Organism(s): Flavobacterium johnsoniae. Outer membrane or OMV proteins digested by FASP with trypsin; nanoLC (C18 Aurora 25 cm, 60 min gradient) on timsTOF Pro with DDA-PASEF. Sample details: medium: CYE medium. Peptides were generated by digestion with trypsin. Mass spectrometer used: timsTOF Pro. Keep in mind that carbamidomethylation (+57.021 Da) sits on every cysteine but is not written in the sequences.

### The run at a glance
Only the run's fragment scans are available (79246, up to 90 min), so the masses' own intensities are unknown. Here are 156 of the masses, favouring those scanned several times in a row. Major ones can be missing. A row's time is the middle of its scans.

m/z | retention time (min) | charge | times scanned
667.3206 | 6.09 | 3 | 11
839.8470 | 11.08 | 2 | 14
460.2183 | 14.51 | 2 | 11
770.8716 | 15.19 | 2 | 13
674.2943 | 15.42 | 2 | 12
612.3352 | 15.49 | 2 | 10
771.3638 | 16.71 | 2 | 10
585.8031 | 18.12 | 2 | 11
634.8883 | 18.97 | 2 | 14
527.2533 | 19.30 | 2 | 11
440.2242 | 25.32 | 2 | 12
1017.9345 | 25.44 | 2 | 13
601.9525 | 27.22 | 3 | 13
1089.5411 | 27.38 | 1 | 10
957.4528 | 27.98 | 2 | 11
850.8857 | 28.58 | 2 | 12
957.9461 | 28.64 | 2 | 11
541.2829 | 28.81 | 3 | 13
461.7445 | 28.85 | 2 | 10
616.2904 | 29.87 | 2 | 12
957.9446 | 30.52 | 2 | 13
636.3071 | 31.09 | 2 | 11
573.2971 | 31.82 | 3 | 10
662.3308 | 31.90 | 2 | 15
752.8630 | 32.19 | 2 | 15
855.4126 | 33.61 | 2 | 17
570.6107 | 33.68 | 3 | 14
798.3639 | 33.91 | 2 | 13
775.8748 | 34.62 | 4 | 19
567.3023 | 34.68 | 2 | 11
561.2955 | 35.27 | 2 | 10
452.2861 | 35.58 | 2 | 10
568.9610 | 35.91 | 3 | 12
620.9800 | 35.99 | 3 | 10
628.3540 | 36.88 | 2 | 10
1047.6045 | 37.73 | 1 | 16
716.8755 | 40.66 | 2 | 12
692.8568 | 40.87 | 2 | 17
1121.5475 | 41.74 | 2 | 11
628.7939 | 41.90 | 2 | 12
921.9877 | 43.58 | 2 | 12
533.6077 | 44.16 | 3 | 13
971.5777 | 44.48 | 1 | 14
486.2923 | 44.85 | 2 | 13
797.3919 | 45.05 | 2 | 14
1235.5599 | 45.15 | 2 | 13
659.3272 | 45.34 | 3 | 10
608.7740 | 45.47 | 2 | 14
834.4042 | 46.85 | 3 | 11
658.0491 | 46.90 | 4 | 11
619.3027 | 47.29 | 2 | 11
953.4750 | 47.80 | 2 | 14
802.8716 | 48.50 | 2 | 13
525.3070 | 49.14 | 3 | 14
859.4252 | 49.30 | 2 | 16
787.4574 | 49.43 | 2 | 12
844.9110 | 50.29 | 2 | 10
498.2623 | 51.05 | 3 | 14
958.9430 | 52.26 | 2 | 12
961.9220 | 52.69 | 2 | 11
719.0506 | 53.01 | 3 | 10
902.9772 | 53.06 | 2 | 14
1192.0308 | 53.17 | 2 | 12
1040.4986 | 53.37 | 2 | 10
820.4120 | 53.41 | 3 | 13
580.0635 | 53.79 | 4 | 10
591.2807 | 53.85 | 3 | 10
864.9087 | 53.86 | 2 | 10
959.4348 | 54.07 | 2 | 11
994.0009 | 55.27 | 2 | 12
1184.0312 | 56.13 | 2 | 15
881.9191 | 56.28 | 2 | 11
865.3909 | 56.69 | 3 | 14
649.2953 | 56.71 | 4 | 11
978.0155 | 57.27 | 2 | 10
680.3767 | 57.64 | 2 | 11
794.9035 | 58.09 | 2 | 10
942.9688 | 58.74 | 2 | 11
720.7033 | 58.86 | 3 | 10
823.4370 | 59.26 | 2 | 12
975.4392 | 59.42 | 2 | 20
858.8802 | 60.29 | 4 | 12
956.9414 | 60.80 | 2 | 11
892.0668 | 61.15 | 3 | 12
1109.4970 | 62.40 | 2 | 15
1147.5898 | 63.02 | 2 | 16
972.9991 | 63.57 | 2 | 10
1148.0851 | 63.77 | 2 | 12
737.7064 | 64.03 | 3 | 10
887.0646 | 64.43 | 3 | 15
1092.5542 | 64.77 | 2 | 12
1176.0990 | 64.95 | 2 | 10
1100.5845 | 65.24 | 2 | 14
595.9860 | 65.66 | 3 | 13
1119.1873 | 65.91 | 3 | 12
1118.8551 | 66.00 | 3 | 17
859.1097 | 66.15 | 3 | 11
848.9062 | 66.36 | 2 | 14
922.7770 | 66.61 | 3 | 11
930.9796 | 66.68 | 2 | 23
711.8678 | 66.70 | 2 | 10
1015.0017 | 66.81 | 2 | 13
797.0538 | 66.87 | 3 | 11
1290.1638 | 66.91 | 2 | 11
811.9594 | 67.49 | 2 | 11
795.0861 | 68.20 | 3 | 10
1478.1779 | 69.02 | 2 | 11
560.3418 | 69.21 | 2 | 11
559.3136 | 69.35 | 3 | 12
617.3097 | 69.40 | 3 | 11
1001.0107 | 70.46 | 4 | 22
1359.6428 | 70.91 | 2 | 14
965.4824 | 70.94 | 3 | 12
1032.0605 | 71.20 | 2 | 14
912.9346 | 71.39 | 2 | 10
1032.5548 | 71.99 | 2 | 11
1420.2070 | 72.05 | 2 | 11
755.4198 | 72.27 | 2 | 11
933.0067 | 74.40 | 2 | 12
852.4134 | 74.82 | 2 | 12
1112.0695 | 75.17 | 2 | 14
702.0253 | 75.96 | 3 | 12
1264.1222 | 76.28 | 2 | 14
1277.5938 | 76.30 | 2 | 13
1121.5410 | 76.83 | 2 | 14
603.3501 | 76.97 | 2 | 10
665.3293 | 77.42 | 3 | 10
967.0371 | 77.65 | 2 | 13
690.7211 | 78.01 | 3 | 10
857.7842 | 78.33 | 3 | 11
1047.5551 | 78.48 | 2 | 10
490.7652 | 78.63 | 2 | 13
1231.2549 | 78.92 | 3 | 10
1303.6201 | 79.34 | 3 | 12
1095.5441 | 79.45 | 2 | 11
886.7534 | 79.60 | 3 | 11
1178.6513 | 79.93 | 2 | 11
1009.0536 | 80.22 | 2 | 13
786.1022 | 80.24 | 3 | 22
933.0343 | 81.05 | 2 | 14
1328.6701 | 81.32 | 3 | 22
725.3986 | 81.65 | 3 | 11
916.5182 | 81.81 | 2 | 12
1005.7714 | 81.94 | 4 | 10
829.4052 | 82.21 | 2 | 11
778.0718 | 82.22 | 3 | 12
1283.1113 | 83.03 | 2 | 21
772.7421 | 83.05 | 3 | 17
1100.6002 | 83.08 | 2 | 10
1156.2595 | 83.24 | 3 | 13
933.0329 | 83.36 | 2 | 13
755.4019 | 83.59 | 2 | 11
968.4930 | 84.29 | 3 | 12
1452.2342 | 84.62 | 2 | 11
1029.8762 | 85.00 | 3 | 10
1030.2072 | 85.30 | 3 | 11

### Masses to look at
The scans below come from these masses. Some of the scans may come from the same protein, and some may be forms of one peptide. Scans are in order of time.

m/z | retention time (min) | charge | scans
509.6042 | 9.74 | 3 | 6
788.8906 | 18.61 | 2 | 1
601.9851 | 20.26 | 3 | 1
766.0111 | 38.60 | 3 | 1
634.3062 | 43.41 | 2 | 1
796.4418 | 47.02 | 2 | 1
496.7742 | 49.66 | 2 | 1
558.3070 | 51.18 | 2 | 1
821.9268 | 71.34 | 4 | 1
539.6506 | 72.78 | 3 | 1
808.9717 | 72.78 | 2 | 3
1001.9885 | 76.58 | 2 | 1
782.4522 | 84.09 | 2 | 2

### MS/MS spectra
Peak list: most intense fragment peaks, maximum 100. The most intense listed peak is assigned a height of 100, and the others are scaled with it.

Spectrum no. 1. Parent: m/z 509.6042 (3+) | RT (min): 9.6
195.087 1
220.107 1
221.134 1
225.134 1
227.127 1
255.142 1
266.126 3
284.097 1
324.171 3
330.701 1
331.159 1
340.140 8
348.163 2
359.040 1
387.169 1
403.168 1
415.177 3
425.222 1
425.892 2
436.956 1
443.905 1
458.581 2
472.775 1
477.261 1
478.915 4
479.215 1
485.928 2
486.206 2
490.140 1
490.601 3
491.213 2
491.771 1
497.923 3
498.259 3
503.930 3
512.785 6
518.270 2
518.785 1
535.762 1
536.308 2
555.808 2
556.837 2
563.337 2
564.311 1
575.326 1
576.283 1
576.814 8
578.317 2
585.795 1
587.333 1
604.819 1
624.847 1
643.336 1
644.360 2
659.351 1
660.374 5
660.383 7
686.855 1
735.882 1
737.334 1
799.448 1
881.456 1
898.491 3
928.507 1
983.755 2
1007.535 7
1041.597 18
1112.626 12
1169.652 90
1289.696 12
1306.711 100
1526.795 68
Rank 1: unidentified

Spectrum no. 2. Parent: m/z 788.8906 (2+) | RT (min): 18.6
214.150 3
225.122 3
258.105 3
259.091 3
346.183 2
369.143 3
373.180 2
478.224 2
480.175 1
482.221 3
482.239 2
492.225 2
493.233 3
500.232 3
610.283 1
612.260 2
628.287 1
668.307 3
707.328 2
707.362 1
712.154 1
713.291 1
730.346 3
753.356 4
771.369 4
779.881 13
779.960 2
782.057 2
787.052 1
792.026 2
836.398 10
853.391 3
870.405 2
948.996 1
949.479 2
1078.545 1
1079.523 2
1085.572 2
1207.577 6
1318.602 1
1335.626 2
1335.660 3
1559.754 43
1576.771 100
Rank 1: QIQEELESKEESK 99%
Source protein: Phenylalanine--tRNA ligase alpha subunit (pheS, A5FLW1)
Marked peaks:
225.122	b2-NH3
482.221	b4-NH3
492.225	y4
500.232	IQEE internal
610.283	b5-H2O
628.287	b5
668.307	y11^2
707.328	b12-NH3^2
707.362	y6
779.881	p-H2O^2
836.398	y7
853.391	b7-NH3
870.405	b7
949.479	y8
1078.545	y9
1207.577	y10
1318.602	y11-NH3
1335.626	y11
1576.771	p

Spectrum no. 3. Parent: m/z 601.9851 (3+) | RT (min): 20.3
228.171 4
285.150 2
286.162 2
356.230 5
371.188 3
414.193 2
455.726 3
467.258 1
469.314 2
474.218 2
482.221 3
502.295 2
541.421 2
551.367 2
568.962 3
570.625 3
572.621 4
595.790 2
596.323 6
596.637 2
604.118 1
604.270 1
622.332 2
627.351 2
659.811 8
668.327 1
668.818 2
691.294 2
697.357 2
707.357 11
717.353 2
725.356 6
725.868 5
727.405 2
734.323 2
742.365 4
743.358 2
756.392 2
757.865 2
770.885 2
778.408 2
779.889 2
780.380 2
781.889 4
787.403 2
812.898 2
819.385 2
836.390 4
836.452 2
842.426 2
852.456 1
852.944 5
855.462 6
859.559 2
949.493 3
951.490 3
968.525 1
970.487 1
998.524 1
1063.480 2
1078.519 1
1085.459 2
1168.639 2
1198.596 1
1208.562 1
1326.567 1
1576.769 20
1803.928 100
Relative to scan 2, this peptide measures about 227.17 Da heavier. Recurring here: that scan's y6, y7 and y8. Moved by the same mass: that scan's b5 to 855.462 (b7 here).
Rank 1: VKQIQEELESKEESK 99%
Source protein: Phenylalanine--tRNA ligase alpha subunit (pheS, A5FLW1)
Marked peaks:
228.171	b2
356.230	b3
469.314	b4
474.218	y4-H2O
568.962	y14^3
659.811	y11-NH3^2
668.327	y11^2
707.357	y6
779.889	y13-H2O^2
780.380	y13-NH3^2
819.385	y7-NH3
836.390	y7
852.944	y14^2
855.462	b7
949.493	y8
968.525	b8
1078.519	y9
1576.769	y13
1803.928	p

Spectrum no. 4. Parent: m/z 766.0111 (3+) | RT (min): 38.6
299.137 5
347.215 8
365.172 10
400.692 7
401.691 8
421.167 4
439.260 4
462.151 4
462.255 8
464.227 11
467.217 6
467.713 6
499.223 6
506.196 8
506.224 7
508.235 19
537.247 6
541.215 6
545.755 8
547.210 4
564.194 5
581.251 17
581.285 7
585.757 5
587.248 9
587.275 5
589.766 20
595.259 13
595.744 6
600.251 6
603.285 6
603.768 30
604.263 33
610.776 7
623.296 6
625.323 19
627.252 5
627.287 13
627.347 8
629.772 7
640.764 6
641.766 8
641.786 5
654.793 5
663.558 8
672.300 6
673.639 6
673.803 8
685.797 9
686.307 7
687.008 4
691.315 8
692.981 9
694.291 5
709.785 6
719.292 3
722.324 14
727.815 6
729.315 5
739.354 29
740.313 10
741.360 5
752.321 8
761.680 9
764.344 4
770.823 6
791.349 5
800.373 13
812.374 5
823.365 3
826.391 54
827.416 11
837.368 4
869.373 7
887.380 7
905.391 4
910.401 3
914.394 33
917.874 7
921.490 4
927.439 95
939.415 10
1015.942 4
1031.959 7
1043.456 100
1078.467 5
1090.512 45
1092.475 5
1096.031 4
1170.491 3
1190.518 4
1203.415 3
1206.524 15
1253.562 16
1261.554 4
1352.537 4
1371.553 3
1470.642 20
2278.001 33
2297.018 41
Rank 1: GYAQHTAADQYYTSNYDLSK 99%
Source protein: DUF3570 domain-containing protein (Fjoh_3759, A5FDE8)
Marked peaks:
365.172	b7^2
400.692	b8^2
462.255	y4
464.227	y8^2
506.224	NYDL internal
537.247	y9-NH3^2
545.755	y9^2
595.259	b11-NH3^2
603.768	b11^2
625.323	y5
627.287	y10^2
691.315	y11^2
722.324	y6-NH3
739.354	y6
740.313	y12-NH3^2
770.823	b14-NH3^2
800.373	b8
826.391	y7
910.401	y8-NH3
917.874	b16^2
927.439	y8
1031.959	b18^2
1043.456	b10
1090.512	y9
1206.524	b11
1253.562	y10
1352.537	b12-NH3
1470.642	b13

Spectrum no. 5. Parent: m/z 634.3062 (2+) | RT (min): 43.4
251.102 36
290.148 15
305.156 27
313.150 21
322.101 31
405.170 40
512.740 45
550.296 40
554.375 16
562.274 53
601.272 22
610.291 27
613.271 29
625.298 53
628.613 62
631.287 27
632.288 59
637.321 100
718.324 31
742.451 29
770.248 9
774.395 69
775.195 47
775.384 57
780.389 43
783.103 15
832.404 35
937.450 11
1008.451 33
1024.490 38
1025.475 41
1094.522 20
Rank 1: GSVSYHSIFDR 99%
Source protein: Sodium/hydrogen exchanger (Fjoh_4708, A5FAS1)
Marked peaks:
251.102	SY internal
290.148	y2
313.150	b4-H2O
512.740	y8^2
550.296	y4
562.274	y9^2
613.271	b6-H2O
625.298	p-H2O^2
631.287	b6
637.321	y5
718.324	b7
774.395	y6
937.450	y7
1024.490	y8

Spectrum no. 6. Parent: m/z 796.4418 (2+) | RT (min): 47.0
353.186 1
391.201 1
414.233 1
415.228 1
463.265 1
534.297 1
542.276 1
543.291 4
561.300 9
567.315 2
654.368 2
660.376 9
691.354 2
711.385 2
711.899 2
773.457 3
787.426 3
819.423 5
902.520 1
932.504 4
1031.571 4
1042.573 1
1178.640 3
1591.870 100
Rank 1: AVDKFVIQASASEVK 90%
Source protein: Sodium/hydrogen exchanger (Fjoh_4708, A5FAS1)
Marked peaks:
414.233	b4
543.291	b5-H2O
561.300	b5
660.376	b6
691.354	y7
711.385	y13^2
773.457	b7
787.426	p-H2O^2
819.423	y8
932.504	y9
1031.571	y10
1178.640	y11
1591.870	p

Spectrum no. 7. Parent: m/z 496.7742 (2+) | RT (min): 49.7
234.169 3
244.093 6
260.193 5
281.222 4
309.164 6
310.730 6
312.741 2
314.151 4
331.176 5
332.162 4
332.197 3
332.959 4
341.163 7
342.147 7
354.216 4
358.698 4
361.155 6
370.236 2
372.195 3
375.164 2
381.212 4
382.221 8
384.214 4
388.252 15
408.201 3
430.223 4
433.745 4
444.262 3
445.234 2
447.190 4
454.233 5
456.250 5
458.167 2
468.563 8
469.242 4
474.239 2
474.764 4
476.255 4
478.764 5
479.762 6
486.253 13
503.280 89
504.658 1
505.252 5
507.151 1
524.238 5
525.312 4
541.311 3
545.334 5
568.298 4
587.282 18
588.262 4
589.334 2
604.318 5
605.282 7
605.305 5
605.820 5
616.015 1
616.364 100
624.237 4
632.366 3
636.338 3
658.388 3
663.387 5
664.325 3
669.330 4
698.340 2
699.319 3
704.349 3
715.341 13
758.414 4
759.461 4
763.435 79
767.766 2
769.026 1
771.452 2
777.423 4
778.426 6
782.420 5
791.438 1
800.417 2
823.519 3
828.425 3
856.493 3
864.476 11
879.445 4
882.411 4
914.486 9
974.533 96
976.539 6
Rank 1: QTFIDQLK 99%
Source protein: DUF3570 domain-containing protein (Fjoh_3759, A5FDE8)
Marked peaks:
244.093	DQ internal
260.193	y2
382.221	y6^2
388.252	y3
486.253	y4-NH3
503.280	y4
587.282	b5-H2O
588.262	b5-NH3
605.282	b5
616.364	y5
715.341	b6-H2O
763.435	y6
828.425	b7-H2O
864.476	y7

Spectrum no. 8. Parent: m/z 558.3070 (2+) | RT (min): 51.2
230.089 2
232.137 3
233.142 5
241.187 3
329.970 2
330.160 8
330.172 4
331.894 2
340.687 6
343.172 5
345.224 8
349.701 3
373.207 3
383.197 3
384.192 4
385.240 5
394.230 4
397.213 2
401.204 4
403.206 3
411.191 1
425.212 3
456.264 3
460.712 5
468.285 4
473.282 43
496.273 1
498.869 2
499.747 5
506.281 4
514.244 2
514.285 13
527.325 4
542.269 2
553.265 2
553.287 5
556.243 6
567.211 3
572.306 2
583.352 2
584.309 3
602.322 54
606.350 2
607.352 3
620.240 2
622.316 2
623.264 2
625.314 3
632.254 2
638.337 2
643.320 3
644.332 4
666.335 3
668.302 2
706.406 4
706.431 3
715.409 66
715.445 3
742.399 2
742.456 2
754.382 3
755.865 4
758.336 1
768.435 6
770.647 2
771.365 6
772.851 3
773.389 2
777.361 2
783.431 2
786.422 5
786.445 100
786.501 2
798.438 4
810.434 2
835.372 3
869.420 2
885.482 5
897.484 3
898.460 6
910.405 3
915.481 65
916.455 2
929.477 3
Rank 1: SLEAIEQIGR 99%
Source protein: Sodium/hydrogen exchanger (Fjoh_4708, A5FAS1)
Marked peaks:
232.137	y2
330.160	b3
345.224	y3
349.701	y6-NH3^2
373.207	a4
383.197	b4-H2O
401.204	b4
456.264	y4-NH3
473.282	y4
496.273	b5-H2O
506.281	y9-NH3^2
514.285	b5
584.309	y5-H2O
602.322	y5
625.314	b6-H2O
643.320	b6
715.409	y6
768.435	y7-H2O
786.445	y7
897.484	y8-H2O
898.460	y8-NH3
915.481	y8

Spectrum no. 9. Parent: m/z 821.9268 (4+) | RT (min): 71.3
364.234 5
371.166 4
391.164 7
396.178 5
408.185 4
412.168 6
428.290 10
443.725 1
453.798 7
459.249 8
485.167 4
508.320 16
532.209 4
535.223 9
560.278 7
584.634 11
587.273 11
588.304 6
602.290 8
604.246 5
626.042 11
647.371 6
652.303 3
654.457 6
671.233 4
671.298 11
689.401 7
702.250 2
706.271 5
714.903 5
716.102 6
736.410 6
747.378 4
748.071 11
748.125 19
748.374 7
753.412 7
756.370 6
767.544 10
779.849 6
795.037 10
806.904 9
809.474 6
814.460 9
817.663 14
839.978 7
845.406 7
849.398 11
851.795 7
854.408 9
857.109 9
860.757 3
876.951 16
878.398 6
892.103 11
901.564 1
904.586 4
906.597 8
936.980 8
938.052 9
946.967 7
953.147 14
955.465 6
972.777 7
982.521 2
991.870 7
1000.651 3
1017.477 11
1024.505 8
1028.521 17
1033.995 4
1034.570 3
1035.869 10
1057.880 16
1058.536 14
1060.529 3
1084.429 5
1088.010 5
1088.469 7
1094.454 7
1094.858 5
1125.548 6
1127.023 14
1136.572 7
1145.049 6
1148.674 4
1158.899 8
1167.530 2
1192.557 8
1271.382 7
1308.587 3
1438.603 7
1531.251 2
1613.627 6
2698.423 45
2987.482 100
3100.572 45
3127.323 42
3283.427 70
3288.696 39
Rank 1: IAICEEEVSHEDAGKNQILDEHILIPLAK 90%
Source protein: Sodium/hydrogen exchanger (Fjoh_4708, A5FAS1)
Marked peaks:
364.234	HIL internal
428.290	y4
508.320	y9-H2O^2
532.209	ICEE internal
654.457	y6
767.544	y7
953.147	b25^3
1057.880	y28^3
1148.674	y10
2698.423	y24
2987.482	y26
3100.572	y27

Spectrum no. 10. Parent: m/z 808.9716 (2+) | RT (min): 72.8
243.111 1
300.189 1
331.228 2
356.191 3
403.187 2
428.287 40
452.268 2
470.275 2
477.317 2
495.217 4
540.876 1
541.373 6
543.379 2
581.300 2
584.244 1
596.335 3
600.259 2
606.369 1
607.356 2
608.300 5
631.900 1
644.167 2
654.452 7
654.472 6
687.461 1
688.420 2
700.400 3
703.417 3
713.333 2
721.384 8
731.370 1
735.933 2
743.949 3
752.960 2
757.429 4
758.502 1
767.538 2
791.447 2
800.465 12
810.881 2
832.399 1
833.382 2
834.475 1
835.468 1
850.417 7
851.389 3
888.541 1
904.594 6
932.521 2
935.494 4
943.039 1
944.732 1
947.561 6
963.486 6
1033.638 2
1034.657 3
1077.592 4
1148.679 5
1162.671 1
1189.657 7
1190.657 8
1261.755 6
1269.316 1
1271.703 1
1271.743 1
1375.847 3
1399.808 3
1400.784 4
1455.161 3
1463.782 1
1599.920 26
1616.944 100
Compared with scan 9, the neutral mass is about 1667.75 Da lighter. Shared peaks include that scan's y4, y6, y7 and y10.
Rank 1: NQILDEHILIPLAK 99%
Source protein: Sodium/hydrogen exchanger (Fjoh_4708, A5FAS1)
Marked peaks:
243.111	b2
331.228	y3
356.191	b3
428.287	y4
477.317	HILI internal
495.217	LDEH internal
541.373	y5
654.452	y6
700.400	b12^2
713.333	b6
735.933	b13^2
767.538	y7
800.465	p-NH3^2
832.399	b7-H2O
833.382	b7-NH3
850.417	b7
904.594	y8
935.494	a8
963.486	b8
1033.638	y9
1148.679	y10
1189.657	b10
1190.657	b10 isotope
1261.755	y11
1399.808	b12
1616.944	p

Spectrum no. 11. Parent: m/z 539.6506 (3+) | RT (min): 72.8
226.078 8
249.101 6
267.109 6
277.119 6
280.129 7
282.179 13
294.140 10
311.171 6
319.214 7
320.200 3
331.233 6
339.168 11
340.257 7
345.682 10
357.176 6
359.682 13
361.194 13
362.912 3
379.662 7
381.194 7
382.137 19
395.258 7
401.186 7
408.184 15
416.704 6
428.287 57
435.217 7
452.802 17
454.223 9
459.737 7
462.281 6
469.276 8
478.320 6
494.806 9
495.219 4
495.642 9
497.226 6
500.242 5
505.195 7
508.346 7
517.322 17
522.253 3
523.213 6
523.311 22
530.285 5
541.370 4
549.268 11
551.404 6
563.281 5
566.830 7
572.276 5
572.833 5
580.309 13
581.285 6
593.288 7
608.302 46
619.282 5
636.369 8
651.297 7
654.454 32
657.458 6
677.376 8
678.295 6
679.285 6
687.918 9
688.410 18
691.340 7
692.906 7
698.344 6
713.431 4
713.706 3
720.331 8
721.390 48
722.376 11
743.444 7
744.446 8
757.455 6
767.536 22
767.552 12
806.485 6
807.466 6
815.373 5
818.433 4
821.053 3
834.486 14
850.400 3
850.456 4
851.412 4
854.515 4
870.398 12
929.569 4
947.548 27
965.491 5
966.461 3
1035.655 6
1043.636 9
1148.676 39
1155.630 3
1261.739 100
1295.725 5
Same neutral mass as scan 10, at another charge and at about the same time. Recurring here: scan 10's b7, y3, y4, y5, y6, y7, y10 and y11.
Rank 1: NQILDEHILIPLAK 99%
Source protein: Sodium/hydrogen exchanger (Fjoh_4708, A5FAS1)
Marked peaks:
226.078	b2-NH3
282.179	PLA internal
319.214	y6-NH3^2
331.233	y3
339.168	b3-NH3
340.257	ILI internal
382.137	DEH internal
416.704	b7-H2O^2
428.287	y4
452.802	y8^2
469.276	b4
495.219	LDEH internal
517.322	y9^2
541.370	y5
654.454	y6
687.918	y12^2
743.444	y13-NH3^2
767.536	y7
850.400	b7
1148.676	y10
1261.739	y11

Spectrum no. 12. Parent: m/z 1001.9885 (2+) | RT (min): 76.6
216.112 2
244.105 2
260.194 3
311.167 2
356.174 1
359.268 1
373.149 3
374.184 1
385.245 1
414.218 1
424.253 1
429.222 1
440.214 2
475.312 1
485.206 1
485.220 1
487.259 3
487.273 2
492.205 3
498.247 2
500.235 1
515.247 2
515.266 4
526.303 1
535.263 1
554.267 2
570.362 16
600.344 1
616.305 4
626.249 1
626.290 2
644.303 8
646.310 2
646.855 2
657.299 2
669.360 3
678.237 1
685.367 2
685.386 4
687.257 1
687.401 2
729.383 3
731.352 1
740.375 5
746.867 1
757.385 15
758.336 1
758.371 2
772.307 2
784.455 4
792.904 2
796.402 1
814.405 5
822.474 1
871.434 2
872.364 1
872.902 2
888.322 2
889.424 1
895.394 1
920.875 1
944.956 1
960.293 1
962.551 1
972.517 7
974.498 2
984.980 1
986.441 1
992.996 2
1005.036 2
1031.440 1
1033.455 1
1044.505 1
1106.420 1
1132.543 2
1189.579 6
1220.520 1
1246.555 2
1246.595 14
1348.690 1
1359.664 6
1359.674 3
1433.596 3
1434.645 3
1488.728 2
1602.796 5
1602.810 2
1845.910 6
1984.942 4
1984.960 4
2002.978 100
Rank 1: GTGWLEIGGCGMVDPNVLK 99%
Source protein: Phenylalanine--tRNA ligase alpha subunit (pheS, A5FLW1)
Marked peaks:
260.194	y2
359.268	y3
424.253	PNVL internal
515.266	b5
570.362	y5
616.305	a6
626.290	b6-H2O
644.303	b6
685.386	y6
757.385	b7
784.455	y7
792.904	y15-NH3^2
796.402	b8-H2O
814.405	b8
871.434	b9
972.517	y9
992.996	p-H2O^2
1132.543	y10
1189.579	y11
1246.595	y12
1359.674	y13
1433.596	b14
1488.728	y14
2002.978	p

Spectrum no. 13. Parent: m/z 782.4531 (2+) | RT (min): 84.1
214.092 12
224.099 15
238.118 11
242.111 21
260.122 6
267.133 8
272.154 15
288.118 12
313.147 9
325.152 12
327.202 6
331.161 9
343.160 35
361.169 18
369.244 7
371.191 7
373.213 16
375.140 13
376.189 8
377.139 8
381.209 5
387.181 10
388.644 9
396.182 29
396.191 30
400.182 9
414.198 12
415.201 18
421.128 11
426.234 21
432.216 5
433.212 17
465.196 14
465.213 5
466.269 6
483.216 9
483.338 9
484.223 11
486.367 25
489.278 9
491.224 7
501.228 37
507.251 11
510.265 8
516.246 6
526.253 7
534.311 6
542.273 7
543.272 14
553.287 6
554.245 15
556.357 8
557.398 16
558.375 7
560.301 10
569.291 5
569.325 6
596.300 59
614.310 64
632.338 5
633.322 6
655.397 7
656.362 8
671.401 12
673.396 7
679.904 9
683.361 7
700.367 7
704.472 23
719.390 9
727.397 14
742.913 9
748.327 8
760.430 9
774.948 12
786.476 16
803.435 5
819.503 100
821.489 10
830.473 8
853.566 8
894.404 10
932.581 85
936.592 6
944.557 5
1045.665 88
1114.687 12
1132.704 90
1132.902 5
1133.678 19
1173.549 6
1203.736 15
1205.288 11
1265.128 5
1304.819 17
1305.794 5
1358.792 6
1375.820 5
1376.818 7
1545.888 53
Rank 1: TSATASLLDFALLIK 99%
Source protein: Sodium/hydrogen exchanger (Fjoh_4708, A5FAS1)
Marked peaks:
242.111	b3-H2O
260.122	b3
331.161	SATA internal
343.160	b4-H2O
361.169	b4
376.189	LDF internal
414.198	b5-H2O
432.216	b5
486.367	y4
501.228	b6-H2O
557.398	y5
614.310	b7-H2O
679.904	y13-NH3^2
704.472	y6
727.397	b8-H2O
819.503	y7
932.581	y8
1045.665	y9
1114.687	y10-H2O
1132.704	y10
1203.736	y11
1358.792	y13-NH3
1375.820	y13
1376.818	y13 isotope

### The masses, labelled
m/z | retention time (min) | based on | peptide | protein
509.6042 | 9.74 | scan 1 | unassigned | -
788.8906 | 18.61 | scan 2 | QIQEELESKEESK | pheS
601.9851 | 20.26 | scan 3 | VKQIQEELESKEESK | pheS
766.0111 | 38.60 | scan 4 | GYAQHTAADQYYTSNYDLSK | DUF3570 domain-containing protein (A5FDE8)
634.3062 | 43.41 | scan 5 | GSVSYHSIFDR | Sodium/hydrogen exchanger (A5FAS1)
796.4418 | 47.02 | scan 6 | AVDKFVIQASASEVK | Sodium/hydrogen exchanger (A5FAS1)
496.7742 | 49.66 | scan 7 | QTFIDQLK | DUF3570 domain-containing protein (A5FDE8)
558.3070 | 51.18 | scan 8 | SLEAIEQIGR | Sodium/hydrogen exchanger (A5FAS1)
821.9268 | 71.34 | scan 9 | IAICEEEVSHEDAGKNQILDEHILIPLAK | Sodium/hydrogen exchanger (A5FAS1)
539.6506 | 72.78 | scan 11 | NQILDEHILIPLAK | Sodium/hydrogen exchanger (A5FAS1)
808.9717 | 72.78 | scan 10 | NQILDEHILIPLAK | Sodium/hydrogen exchanger (A5FAS1)
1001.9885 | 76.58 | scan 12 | GTGWLEIGGCGMVDPNVLK | pheS
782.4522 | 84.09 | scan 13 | TSATASLLDFALLIK | Sodium/hydrogen exchanger (A5FAS1)

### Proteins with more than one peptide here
- Scans 2, 3 and 12: 3 peptides of Phenylalanine--tRNA ligase alpha subunit (pheS, A5FLW1). These scans cover residues 70-84 and 272-290 of its 339 residues.
- Scans 4 and 7: 2 peptides of DUF3570 domain-containing protein (Fjoh_3759, A5FDE8). These scans cover residues 173-180 and 323-342 of its 394 residues.
- Scans 5, 6, 8, 9, 10, 11 and 13: 6 peptides of Sodium/hydrogen exchanger (Fjoh_4708, A5FAS1). These scans cover residues 397-440, 470-484, 645-655 and 697-706 of its 715 residues.